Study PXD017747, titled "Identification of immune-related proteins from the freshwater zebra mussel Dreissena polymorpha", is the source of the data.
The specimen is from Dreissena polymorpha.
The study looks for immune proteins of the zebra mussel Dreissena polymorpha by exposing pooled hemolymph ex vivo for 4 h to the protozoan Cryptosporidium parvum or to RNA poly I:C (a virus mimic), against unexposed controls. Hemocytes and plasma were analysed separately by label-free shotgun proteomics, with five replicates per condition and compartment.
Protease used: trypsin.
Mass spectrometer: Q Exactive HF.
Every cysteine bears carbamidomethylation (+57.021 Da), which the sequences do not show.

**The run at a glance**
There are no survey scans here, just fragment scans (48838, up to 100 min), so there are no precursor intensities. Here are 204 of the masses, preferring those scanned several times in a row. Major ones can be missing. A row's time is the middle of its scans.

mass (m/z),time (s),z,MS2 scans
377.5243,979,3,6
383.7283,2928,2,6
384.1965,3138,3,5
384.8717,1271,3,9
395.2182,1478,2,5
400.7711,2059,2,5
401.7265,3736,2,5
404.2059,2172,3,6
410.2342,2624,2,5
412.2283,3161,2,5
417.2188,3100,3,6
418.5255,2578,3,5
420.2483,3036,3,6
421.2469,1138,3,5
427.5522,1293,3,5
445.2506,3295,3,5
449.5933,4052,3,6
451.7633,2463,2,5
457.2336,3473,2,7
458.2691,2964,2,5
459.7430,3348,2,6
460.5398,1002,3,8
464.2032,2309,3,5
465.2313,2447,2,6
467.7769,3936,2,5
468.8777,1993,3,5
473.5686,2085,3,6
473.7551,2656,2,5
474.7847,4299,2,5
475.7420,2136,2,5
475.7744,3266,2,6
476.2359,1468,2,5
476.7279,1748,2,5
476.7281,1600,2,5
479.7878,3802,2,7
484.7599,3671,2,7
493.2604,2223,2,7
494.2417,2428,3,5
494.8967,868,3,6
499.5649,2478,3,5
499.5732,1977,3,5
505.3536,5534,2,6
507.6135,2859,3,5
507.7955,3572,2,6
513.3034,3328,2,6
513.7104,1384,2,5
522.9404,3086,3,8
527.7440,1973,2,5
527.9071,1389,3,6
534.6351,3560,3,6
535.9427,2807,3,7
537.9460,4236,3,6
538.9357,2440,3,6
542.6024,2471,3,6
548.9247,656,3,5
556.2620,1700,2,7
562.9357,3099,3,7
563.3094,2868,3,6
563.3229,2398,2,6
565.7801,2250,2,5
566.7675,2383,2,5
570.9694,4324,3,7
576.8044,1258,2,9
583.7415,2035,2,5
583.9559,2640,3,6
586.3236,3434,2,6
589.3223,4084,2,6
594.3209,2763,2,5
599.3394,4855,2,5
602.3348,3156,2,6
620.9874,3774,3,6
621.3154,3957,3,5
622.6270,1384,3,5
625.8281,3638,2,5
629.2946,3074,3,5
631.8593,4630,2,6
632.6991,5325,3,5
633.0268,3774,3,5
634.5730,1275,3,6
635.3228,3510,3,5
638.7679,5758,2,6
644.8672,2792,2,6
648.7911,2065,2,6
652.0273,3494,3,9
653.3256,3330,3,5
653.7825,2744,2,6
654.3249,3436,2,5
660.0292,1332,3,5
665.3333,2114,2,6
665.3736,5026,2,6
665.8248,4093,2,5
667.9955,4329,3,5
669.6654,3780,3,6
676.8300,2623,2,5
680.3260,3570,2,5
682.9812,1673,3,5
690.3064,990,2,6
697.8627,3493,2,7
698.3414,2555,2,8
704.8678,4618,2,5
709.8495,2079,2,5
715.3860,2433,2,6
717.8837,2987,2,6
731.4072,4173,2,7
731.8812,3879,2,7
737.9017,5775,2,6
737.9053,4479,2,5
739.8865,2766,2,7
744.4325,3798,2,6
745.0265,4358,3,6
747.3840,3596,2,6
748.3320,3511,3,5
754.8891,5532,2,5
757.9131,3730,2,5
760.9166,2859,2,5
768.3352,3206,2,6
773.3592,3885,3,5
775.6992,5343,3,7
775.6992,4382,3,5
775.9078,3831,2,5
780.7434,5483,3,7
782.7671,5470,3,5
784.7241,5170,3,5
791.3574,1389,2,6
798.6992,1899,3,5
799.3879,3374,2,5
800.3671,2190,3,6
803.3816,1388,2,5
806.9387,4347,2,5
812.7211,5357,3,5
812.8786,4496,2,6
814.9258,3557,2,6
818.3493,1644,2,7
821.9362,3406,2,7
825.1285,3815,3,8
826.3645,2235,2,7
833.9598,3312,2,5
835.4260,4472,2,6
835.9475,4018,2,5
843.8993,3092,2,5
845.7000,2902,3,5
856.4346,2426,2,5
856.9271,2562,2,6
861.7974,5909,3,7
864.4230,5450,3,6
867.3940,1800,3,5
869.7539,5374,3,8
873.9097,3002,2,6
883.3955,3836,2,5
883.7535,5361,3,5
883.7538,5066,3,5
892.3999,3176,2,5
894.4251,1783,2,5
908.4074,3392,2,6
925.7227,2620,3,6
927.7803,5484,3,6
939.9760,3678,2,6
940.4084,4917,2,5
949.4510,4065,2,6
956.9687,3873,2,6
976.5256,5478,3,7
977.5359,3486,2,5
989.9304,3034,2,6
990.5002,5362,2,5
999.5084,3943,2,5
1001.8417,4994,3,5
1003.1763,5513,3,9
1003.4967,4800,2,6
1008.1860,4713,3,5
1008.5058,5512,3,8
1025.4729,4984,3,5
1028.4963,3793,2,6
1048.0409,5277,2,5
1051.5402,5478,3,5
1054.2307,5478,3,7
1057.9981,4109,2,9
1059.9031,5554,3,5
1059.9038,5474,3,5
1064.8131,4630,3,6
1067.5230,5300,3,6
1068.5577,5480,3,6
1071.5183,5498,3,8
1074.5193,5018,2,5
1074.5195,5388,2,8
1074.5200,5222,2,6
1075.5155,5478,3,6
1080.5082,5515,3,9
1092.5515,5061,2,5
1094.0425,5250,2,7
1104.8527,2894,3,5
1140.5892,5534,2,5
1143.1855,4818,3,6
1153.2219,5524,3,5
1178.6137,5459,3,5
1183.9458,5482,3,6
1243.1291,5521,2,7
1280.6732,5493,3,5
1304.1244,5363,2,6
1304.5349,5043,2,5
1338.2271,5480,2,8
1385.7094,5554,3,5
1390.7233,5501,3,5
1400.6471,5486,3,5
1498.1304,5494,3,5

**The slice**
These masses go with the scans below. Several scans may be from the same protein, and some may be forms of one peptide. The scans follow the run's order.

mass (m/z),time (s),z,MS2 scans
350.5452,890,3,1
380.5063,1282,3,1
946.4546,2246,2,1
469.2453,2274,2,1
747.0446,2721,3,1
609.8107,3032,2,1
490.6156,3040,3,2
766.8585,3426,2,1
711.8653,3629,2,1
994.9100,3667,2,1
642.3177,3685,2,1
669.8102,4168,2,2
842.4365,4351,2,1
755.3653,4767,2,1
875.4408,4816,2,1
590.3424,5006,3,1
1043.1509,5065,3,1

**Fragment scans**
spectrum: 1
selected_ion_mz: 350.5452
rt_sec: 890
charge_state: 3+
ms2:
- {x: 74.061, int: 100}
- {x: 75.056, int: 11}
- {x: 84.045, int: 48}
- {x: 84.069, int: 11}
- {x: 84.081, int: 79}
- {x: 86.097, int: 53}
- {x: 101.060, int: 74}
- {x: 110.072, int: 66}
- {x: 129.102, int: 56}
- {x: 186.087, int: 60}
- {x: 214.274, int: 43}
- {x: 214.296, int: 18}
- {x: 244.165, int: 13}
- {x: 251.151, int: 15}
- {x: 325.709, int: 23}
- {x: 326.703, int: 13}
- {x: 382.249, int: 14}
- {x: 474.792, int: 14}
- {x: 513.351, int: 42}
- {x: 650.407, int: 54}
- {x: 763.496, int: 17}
Match: TGQLHIRPK
ID confidence: almost certain
Alternatives: nothing close
Identified fragments:
74.061 y1 2+
84.045 immonium Q-NH3
84.081 immonium K-NH3
86.097 immonium L/I
110.072 immonium H
129.102 y1-H2O
186.087 internal-GQ
244.165 y2
251.151 internal-LH
325.709 y5 2+
382.249 y6 2+
474.792 y8 2+
513.351 y4
650.407 y5
763.496 y6

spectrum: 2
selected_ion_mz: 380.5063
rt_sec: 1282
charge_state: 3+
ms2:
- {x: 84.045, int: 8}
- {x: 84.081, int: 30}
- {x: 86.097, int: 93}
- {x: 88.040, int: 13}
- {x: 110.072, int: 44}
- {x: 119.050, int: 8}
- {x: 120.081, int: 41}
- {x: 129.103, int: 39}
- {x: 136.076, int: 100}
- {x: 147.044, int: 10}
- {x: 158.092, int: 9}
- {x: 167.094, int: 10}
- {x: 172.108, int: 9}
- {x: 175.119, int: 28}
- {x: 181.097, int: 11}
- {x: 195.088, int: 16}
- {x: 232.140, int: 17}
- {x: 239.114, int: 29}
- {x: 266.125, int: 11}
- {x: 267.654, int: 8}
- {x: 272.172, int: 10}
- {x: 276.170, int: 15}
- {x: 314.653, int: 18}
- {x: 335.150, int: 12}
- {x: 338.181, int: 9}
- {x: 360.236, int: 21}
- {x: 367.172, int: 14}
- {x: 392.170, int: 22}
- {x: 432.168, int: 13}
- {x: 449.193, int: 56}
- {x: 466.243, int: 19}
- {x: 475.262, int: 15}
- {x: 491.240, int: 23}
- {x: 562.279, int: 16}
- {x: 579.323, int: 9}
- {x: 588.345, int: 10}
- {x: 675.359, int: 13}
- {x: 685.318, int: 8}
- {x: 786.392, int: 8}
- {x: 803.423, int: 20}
Match: YQYGHVCGR
ID confidence: almost certain
Alternatives: nothing close
Identified fragments:
84.045 immonium Q-NH3
110.072 immonium H
136.076 immonium Y
158.092 y1-NH3
175.119 y1
232.140 y2
314.653 y5 2+
392.170 y3
491.240 y4
685.318 y6
Likely interfering peptide: VTHQLINCR [z=3] - y2 335.150, b3 338.181, y3 449.193, b4 466.243, y4 562.279, b5 579.323, y5 675.359, y6 803.423

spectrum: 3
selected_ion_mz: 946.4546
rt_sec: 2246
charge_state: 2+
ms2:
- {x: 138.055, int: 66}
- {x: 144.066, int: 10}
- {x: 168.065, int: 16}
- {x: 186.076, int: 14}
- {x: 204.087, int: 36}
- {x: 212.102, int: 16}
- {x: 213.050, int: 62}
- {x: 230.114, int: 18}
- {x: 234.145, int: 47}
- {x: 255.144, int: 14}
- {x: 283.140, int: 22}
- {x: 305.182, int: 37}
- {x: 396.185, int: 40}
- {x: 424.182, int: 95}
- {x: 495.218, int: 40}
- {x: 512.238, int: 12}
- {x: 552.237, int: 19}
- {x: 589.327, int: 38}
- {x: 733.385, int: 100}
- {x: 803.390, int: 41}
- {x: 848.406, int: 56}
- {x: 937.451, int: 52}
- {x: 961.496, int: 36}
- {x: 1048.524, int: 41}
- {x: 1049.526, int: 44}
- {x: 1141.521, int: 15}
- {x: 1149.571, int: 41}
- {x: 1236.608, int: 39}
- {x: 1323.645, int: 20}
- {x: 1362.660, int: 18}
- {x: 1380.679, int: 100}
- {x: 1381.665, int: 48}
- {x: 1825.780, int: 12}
Match: QTGPGAGSSTSLDGSGGGLASK
ID confidence: almost certain
Alternatives: nothing close
Identified fragments:
212.102 b2-H2O
230.114 b2
234.145 y2
283.140 internal-GPGA
305.182 y3
424.182 b5-NH3
495.218 b6-NH3
512.238 b6
552.237 b7-NH3
589.327 y7
733.385 y9
803.390 y19 2+
848.406 y10
937.451 prec-H2O 2+
961.496 y11
1048.524 y12
1049.526 y12 M+1
1141.521 b13-H2O
1149.571 y13
1236.608 y14
1323.645 y15
1362.660 y16-H2O
1380.679 y16

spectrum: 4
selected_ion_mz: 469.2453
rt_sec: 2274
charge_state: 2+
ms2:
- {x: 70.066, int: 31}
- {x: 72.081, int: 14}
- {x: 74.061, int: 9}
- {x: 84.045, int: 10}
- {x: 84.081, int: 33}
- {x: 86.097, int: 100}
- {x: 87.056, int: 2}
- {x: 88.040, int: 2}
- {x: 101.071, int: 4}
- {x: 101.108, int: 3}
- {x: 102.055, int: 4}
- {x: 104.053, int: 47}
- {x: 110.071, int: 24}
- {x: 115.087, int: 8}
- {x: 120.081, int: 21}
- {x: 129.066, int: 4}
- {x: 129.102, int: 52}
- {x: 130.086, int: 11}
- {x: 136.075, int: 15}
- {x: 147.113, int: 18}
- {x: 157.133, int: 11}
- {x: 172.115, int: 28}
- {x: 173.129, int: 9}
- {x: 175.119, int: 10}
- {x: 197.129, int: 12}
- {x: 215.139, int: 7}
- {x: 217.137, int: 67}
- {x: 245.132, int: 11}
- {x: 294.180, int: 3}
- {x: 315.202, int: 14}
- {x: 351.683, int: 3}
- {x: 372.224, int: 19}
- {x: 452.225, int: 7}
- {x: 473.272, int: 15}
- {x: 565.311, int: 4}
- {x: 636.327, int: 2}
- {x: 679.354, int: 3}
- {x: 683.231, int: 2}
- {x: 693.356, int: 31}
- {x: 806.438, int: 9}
Match: MLGYTGPAK
ID confidence: almost certain
Alternatives: nothing close
Identified fragments:
70.066 immonium P
74.061 immonium T
84.081 immonium K-NH3
86.097 immonium L/I
101.108 immonium K
104.053 immonium M
129.102 y1-H2O
130.086 y1-NH3
136.075 immonium Y
147.113 y1
217.137 a2
245.132 b2
315.202 y3
372.224 y4
473.272 y5
693.356 y7
806.438 y8

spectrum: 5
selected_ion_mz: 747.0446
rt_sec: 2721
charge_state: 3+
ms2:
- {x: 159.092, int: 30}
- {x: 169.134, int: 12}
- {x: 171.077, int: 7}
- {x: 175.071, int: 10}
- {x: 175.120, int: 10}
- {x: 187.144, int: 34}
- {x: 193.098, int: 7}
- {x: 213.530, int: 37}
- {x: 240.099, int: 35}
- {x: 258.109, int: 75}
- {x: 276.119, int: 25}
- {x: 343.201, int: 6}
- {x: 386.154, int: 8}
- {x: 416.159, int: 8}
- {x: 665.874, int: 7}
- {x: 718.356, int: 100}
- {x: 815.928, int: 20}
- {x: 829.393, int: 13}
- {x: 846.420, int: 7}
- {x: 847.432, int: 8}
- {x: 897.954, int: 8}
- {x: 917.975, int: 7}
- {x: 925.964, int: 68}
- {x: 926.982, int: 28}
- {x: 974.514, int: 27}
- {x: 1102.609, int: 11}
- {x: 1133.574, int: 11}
Match: SSTIGYWNDLKKQPGCASVK
ID confidence: highly likely
Alternatives: nothing close
Identified fragments:
159.092 immonium W
175.071 b2
258.109 b3-H2O
276.119 b3
386.154 internal-PGCA
416.159 internal-WND
665.874 y12 2+
718.356 y7
815.928 y14 2+
829.393 y8-NH3
846.420 y8
925.964 y16 2+
974.514 y9
1102.609 y10

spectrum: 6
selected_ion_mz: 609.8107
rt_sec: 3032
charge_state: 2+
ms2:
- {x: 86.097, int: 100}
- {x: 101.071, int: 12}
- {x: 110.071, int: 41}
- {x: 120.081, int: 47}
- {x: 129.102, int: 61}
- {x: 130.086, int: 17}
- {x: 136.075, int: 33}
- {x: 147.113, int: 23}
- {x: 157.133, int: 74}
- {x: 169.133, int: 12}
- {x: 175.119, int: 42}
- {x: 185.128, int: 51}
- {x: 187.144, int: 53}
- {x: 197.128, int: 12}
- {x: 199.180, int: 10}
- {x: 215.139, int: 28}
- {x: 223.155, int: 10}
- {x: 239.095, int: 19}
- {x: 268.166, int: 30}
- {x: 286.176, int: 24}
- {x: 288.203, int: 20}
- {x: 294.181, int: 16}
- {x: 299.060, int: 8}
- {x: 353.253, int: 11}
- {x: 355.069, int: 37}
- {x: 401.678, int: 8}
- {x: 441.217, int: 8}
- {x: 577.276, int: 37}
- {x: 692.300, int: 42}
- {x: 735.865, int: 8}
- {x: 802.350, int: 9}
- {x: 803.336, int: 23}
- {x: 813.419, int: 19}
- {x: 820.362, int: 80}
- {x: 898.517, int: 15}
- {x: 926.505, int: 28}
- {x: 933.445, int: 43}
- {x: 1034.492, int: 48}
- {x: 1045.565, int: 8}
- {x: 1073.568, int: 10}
Match: ALTLQDCEIR
ID confidence: almost certain
Alternatives: nothing close
Identified fragments:
86.097 immonium L/I
101.071 immonium Q
157.133 a2
175.119 y1
185.128 b2
187.144 internal-LT-CO
197.128 internal-LT-H2O
215.139 internal-LT
268.166 b3-H2O
286.176 b3
288.203 y2
401.678 y6-H2O 2+
577.276 y4
692.300 y5
802.350 y6-H2O
803.336 y6-NH3
820.362 y6
933.445 y7
1034.492 y8

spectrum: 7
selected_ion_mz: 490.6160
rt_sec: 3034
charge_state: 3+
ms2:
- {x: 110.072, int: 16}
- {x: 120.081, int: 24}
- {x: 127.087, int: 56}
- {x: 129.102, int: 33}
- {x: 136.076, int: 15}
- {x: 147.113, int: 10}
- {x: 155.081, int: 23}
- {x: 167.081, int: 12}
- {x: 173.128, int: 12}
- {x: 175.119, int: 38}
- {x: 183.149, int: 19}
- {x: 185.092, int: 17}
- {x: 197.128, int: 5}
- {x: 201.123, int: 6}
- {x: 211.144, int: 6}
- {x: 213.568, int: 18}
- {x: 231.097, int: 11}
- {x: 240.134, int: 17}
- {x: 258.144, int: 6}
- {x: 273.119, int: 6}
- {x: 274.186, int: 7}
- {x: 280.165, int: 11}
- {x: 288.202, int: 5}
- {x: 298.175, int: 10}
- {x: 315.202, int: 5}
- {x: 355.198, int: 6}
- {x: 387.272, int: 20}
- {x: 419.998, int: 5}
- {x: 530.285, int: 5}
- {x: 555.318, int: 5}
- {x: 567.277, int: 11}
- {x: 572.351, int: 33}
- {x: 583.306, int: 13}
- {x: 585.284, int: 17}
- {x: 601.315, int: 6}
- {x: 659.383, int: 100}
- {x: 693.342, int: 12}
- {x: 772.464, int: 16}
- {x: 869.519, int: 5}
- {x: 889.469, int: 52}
Match: EKTEIPLSGQLVR
ID confidence: almost certain
Alternatives: nothing close
Identified fragments:
175.119 y1
240.134 b2-H2O
258.144 b2
273.119 internal-SGQ
274.186 y2
280.165 internal-PLS-H2O
298.175 internal-PLS
355.198 internal-PLSG
387.272 y3
555.318 y5-NH3
572.351 y5
583.306 b5-H2O
601.315 b5
659.383 y6
772.464 y7
869.519 y8

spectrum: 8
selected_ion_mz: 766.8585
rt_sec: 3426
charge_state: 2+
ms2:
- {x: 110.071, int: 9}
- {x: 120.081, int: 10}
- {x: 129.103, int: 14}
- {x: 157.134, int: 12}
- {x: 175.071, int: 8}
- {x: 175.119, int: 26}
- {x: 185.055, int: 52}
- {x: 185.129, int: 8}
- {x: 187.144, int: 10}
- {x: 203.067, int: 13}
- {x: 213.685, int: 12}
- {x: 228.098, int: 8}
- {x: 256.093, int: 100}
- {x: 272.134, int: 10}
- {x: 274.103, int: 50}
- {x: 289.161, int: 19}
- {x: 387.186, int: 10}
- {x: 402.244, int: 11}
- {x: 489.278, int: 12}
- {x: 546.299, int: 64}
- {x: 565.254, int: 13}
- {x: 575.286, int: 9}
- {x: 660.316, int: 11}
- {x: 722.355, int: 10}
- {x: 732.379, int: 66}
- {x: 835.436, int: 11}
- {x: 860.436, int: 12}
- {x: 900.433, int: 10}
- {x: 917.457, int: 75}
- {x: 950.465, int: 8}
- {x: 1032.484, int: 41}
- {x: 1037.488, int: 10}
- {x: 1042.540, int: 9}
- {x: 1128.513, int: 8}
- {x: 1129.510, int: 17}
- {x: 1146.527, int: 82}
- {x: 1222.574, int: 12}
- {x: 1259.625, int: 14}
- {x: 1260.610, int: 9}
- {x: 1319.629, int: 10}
Match: DSALNDGQWGSINR
ID confidence: almost certain
Alternatives: nothing close
Identified fragments:
157.134 internal-AL-CO
175.071 a2
175.119 y1
185.055 b2-H2O
185.129 internal-AL
203.067 b2
256.093 b3-H2O
272.134 y2-NH3
274.103 b3
289.161 y2
387.186 b4
402.244 y3
489.278 y4
546.299 y5
565.254 y10-NH3 2+
732.379 y6
860.436 y7
900.433 y8-NH3
917.457 y8
1032.484 y9
1128.513 y10-H2O
1129.510 y10-NH3
1146.527 y10

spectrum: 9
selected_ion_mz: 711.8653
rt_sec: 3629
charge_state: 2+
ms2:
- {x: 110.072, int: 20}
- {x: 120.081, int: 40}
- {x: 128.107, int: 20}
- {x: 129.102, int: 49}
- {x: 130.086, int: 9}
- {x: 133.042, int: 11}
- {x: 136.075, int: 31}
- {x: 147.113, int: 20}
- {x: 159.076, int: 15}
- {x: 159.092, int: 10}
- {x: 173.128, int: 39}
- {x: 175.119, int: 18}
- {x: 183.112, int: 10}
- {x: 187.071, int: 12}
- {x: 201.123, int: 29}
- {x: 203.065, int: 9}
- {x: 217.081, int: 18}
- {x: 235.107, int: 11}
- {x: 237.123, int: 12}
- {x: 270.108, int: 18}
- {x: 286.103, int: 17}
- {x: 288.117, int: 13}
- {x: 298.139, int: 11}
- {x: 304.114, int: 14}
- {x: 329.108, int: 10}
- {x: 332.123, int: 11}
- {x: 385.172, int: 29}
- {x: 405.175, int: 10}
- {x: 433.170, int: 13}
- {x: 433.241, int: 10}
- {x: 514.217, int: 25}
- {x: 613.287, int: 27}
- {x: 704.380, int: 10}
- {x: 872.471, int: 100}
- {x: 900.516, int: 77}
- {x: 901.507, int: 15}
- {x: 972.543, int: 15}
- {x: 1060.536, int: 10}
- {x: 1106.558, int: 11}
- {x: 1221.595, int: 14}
Match: DATYANQLLNTAK
ID confidence: almost certain
Alternatives: nothing close
Identified fragments:
129.102 y1-H2O
130.086 y1-NH3
136.075 immonium Y
147.113 y1
159.076 a2
187.071 b2
201.123 y2-NH3
270.108 b3-H2O
288.117 b3
433.170 b4-H2O
433.241 y4
901.507 y8
972.543 y9

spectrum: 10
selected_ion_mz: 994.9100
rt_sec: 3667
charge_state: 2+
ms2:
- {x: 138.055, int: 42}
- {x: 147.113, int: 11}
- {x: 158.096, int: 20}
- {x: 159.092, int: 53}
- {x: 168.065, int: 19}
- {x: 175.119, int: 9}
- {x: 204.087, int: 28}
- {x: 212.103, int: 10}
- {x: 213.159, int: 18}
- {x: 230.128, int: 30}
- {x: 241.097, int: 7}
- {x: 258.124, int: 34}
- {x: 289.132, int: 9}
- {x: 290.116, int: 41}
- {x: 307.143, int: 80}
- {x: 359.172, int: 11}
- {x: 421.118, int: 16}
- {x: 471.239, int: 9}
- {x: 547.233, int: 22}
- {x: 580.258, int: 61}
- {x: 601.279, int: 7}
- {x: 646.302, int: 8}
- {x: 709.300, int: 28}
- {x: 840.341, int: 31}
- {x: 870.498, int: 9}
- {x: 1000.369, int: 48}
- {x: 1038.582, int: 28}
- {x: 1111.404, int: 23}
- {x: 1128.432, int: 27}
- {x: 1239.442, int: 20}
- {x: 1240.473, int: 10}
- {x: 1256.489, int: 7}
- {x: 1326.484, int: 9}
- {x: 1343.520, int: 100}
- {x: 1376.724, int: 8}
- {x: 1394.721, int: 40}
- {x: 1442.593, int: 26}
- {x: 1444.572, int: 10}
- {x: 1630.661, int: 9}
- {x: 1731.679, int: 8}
Match: WATGMVSQQCMECICK
ID confidence: almost certain
Alternatives: nothing close
Identified fragments:
147.113 y1
159.092 immonium W
230.128 a2
258.124 b2
289.132 y2-H2O
290.116 y2-NH3
307.143 y2
359.172 b3
421.118 internal-CME
547.233 b5
580.258 y4
646.302 b6
709.300 y5
840.341 y6
1000.369 y7
1111.404 y8-NH3
1128.432 y8
1256.489 y9
1326.484 y10-NH3
1343.520 y10
1442.593 y11
1630.661 y13

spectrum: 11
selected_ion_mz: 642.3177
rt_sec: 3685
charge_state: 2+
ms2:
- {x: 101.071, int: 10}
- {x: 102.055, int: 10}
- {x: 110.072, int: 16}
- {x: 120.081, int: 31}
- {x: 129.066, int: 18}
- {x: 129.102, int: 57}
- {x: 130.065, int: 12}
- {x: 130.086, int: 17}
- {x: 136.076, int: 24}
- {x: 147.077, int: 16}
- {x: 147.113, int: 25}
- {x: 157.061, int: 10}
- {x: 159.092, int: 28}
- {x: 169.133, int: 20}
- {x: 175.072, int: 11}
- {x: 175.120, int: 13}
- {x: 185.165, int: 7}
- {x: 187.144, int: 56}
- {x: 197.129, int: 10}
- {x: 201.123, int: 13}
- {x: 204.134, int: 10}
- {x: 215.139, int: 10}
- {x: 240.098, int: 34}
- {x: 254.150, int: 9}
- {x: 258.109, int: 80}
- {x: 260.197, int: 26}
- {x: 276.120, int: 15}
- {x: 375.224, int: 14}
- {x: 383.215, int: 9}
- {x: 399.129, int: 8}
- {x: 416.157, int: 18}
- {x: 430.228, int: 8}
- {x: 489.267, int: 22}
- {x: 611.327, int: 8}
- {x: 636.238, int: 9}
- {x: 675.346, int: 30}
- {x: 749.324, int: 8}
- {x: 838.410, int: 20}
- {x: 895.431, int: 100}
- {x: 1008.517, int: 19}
Relative to scan 5, the neutral mass is about 955.49 Da lighter. The peaks in common include that scan's b2 and b3. Moved by the same mass: that scan's y10 to 147.113 (y1 here).
Match: SSTIGYWNDLK
ID confidence: almost certain
Alternatives: nothing close
Identified fragments:
129.102 y1-H2O
130.086 y1-NH3
136.076 immonium Y
147.077 a2
147.113 y1
157.061 b2-H2O
159.092 immonium W
175.072 b2
187.144 internal-TI-CO
197.129 internal-TI-H2O
215.139 internal-TI
258.109 b3-H2O
260.197 y2
276.120 b3
375.224 y3
416.157 internal-WND
489.267 y4
675.346 y5
838.410 y6
895.431 y7
1008.517 y8

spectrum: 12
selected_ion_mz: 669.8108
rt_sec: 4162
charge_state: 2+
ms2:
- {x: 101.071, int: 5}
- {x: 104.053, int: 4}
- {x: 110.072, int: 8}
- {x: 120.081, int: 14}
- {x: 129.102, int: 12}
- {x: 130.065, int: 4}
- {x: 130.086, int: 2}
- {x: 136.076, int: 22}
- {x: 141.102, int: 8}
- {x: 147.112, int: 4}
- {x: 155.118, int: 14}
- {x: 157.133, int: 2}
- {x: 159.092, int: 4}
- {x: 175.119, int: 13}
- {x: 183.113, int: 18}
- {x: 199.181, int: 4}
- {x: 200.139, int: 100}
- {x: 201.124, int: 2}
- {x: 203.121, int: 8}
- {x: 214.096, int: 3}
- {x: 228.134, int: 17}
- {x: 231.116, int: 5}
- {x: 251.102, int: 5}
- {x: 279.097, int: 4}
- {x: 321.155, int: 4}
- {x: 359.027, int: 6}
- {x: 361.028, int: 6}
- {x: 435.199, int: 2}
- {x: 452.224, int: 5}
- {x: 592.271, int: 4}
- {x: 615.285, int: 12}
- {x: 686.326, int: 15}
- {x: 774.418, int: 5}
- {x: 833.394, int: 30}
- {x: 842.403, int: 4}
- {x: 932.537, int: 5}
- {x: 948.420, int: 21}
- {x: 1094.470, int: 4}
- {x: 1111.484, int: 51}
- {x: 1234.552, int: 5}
Match: NIYDFAYNYR
ID confidence: almost certain
Alternatives: nothing close
Identified fragments:
120.081 immonium F
136.076 immonium Y
175.119 y1
200.139 a2
228.134 b2
251.102 internal-YD-CO
279.097 internal-YD
321.155 y2-NH3
435.199 y3-NH3
452.224 y3
615.285 y4
686.326 y5
833.394 y6
948.420 y7
1111.484 y8

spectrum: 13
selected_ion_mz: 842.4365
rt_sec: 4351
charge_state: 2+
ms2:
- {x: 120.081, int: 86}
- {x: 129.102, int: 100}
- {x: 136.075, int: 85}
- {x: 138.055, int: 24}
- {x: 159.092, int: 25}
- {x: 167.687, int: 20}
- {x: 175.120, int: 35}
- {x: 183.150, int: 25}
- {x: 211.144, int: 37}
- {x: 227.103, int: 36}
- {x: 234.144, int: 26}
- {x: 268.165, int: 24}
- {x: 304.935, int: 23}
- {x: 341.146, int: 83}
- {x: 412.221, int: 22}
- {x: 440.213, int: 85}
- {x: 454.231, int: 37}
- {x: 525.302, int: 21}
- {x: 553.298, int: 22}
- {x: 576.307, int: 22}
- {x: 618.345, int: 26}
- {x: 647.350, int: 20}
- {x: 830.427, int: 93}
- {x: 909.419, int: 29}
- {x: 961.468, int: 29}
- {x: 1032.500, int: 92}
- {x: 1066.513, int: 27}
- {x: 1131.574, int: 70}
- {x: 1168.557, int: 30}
Match: LPENVVAMPDLAEASK
ID confidence: almost certain
Alternatives: nothing close
Identified fragments:
129.102 y1-H2O
183.150 a2
211.144 b2
234.144 y2
341.146 internal-PEN
440.213 internal-PENV
454.231 b4
525.302 a5
553.298 b5
618.345 y6
830.427 y8
961.468 y9
1032.500 y10
1066.513 b10
1131.574 y11

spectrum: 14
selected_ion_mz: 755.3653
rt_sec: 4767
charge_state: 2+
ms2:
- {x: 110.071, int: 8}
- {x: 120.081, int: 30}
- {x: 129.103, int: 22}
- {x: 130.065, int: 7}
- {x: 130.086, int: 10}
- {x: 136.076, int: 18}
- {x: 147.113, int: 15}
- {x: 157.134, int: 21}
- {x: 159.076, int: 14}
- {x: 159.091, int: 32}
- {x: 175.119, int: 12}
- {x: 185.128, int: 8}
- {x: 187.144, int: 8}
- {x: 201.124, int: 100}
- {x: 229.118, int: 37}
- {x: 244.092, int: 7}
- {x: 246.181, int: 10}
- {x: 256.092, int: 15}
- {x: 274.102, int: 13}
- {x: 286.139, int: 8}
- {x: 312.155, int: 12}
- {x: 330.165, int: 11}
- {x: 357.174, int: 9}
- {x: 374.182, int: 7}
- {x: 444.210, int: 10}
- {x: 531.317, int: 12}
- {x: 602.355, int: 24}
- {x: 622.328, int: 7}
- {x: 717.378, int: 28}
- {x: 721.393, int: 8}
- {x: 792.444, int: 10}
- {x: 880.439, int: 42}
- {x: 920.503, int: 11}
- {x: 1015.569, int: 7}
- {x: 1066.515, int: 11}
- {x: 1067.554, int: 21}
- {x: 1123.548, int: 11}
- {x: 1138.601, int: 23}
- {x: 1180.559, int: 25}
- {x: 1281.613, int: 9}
Match: DLTGGWYDAGDLVK
ID confidence: almost certain
Alternatives: nothing close
Identified fragments:
129.103 y1-H2O
130.086 y1-NH3
136.076 immonium Y
147.113 y1
159.076 internal-TG
159.091 immonium W
201.124 a2
229.118 b2
244.092 internal-DAG
246.181 y2
286.139 internal-GDL
312.155 b3-H2O
330.165 b3
357.174 internal-AGDL
444.210 b5
531.317 y5
602.355 y6
717.378 y7
880.439 y8
1066.515 y9
1123.548 y10
1180.559 y11
1281.613 y12

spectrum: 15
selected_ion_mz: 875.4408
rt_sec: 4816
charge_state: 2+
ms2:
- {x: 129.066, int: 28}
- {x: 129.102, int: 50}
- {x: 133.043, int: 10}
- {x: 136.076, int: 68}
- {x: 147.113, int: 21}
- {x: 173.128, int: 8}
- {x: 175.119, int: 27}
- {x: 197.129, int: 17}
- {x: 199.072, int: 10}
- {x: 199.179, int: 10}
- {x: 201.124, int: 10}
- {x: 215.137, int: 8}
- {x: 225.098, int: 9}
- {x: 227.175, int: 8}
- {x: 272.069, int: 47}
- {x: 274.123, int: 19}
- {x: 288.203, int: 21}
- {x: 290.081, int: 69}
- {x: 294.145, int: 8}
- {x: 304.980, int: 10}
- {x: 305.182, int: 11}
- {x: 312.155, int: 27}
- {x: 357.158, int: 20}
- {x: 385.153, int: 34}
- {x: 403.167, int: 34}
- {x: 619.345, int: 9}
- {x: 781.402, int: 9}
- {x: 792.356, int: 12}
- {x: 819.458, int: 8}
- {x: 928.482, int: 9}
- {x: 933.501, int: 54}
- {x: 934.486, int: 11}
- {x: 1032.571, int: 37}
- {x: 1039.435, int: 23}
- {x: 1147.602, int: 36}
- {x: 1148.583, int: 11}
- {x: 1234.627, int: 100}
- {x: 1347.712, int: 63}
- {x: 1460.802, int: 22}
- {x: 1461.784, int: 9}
Match: ECILSDVNSLTTELR
ID confidence: almost certain
Alternatives: nothing close
Identified fragments:
133.043 immonium C(cam)
173.128 internal-LS-CO
175.119 y1
197.129 internal-LT-H2O
199.179 internal-IL-CO
201.124 internal-LS
215.137 internal-LT
227.175 internal-IL
272.069 b2-H2O
274.123 internal-CI
288.203 y2
290.081 b2
385.153 b3-H2O
403.167 b3
619.345 y5
819.458 y7
933.501 y8
1032.571 y9
1147.602 y10
1234.627 y11
1347.712 y12
1460.802 y13

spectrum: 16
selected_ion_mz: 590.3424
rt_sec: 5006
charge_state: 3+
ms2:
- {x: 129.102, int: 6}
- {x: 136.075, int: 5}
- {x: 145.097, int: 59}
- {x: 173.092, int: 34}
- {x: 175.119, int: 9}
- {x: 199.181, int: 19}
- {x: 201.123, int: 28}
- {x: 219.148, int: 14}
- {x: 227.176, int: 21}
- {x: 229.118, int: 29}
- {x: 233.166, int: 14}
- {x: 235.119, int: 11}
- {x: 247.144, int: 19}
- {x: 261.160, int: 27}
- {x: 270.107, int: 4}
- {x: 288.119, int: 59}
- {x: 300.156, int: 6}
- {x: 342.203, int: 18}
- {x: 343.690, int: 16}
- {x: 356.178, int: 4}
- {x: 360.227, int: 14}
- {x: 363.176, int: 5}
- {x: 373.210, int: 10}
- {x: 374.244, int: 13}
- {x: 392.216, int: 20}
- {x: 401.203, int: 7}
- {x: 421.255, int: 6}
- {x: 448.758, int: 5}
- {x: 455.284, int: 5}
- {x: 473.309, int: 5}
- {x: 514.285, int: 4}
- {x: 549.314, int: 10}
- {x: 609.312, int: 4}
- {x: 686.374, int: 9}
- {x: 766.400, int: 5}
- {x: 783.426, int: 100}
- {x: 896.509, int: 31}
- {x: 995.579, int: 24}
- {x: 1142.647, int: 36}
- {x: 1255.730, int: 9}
Match: TADILIFVLPHQFVR
ID confidence: almost certain
Alternatives: nothing close
Identified fragments:
145.097 a2
173.092 b2
175.119 y1
199.181 internal-IL-CO
201.123 internal-DI-CO
219.148 internal-FV-CO
227.176 internal-IL
229.118 internal-DI
233.166 internal-IF-CO
235.119 internal-PH
247.144 internal-FV
261.160 internal-IF
270.107 b3-H2O
288.119 b3
300.156 internal-ADI
342.203 internal-DIL
343.690 y5 2+
360.227 internal-IFV
363.176 internal-PHQ
373.210 a4
374.244 internal-LIF
392.216 y6 2+
401.203 b4
421.255 y3
448.758 y7 2+
455.284 internal-DILI
473.309 internal-LIFV
514.285 b5
549.314 y4
609.312 internal-PHQFV
686.374 y5
766.400 y6-NH3
783.426 y6
896.509 y7
995.579 y8
1142.647 y9
1255.730 y10

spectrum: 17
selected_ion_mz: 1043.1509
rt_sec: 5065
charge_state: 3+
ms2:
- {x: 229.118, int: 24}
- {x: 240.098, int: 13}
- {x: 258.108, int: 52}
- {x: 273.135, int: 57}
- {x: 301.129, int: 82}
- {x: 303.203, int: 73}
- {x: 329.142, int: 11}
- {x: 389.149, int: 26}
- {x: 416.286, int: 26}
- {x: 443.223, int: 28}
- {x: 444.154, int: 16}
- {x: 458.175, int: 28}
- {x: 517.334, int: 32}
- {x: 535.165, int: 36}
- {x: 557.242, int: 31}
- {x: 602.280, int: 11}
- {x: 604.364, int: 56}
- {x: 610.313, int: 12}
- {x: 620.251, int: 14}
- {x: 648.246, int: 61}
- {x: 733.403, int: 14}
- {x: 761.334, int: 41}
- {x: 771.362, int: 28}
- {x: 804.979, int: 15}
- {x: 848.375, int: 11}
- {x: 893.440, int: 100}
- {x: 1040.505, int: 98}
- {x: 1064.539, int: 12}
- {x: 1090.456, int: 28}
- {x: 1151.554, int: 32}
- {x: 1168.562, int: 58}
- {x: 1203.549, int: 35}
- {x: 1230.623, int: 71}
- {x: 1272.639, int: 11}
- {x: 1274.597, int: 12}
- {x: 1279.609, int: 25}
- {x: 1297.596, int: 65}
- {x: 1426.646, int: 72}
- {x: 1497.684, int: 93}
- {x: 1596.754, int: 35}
Match: IDCCVLSGANLAQEVAEEQFCESTLGVK
ID confidence: almost certain
Alternatives: nothing close
Identified fragments:
229.118 b2
240.098 internal-QE-H2O
258.108 internal-QE
303.203 y3
329.142 internal-AQE
389.149 b3
416.286 y4
517.334 y5
535.165 internal-DCCV
604.364 y6
620.251 a5
648.246 b5
733.403 y7
761.334 b6
893.440 y8
1040.505 y9
1090.456 b10
1168.562 y10
1203.549 b11
1274.597 b12
1279.609 y11-H2O
1297.596 y11
1426.646 y12
1497.684 y13
1596.754 y14

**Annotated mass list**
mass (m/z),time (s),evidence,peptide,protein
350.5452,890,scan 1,TGQLHIRPK,Uncharacterized protein (A0A9D4MQM3)
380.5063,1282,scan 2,YQYGHVCGR,Uncharacterized protein (A0A9D4LS31)
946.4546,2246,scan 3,QTGPGAGSSTSLDGSGGGLASK,Uncharacterized protein (A0A9D4MQM3)
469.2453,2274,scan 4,MLGYTGPAK,Uncharacterized protein (A0A9D4LS31)
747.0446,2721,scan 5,SSTIGYWNDLKKQPGCASVK,lysozyme (A0A9D4KBR2)
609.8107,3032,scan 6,ALTLQDCEIR,Uncharacterized protein (A0A9D4LS31)
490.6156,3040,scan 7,EKTEIPLSGQLVR,Uncharacterized protein (A0A9D4LS31)
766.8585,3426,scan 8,DSALNDGQWGSINR,Endoglucanase (A0A9D3YWV0)
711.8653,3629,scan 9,DATYANQLLNTAK,Endoglucanase (A0A9D3YWV0)
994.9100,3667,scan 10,WATGMVSQQCMECICK,lysozyme (A0A9D4KBR2)
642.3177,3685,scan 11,SSTIGYWNDLK,lysozyme (A0A9D4KBR2)
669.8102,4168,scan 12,NIYDFAYNYR,Endoglucanase (A0A9D3YWV0)
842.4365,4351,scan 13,LPENVVAMPDLAEASK,Glycerol-3-phosphate dehydrogenase [NAD(+)] (A0A9D3YR99)
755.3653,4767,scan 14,DLTGGWYDAGDLVK,Endoglucanase (A0A9D3YWV0)
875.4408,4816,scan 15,ECILSDVNSLTTELR,Uncharacterized protein (A0A9D4LS31)
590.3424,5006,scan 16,TADILIFVLPHQFVR,Glycerol-3-phosphate dehydrogenase [NAD(+)] (A0A9D3YR99)
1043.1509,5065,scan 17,IDCCVLSGANLAQEVAEEQFCESTLGVK,Glycerol-3-phosphate dehydrogenase [NAD(+)] (A0A9D3YR99)

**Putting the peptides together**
- Scans 1 and 3: 2 peptides of Uncharacterized protein (DPMN_003926, A0A9D4MQM3). These scans cover residues 286-294 and 1277-1298 of its 1336 residues.
- Scans 2, 4, 6, 7 and 15: 5 peptides of Uncharacterized protein (DPMN_025763, A0A9D4LS31). These scans cover residues 20-32, 52-60, 105-114, 494-508 and 608-616 of its 943 residues.
- Scans 5, 10 and 11: 3 peptides of lysozyme (DPMN_110261, A0A9D4KBR2). These scans cover residues 28-43 and 132-151 of its 151 residues.
- Scans 8, 9, 12 and 14: 4 peptides of Endoglucanase (DPMN_065642, A0A9D3YWV0). These scans cover residues 254-281 and 392-414 of its 668 residues.
- Scans 13, 16 and 17: 3 peptides of Glycerol-3-phosphate dehydrogenase [NAD(+)] (DPMN_078870, A0A9D3YR99). These scans cover residues 70-100 and 144-171 of its 350 residues.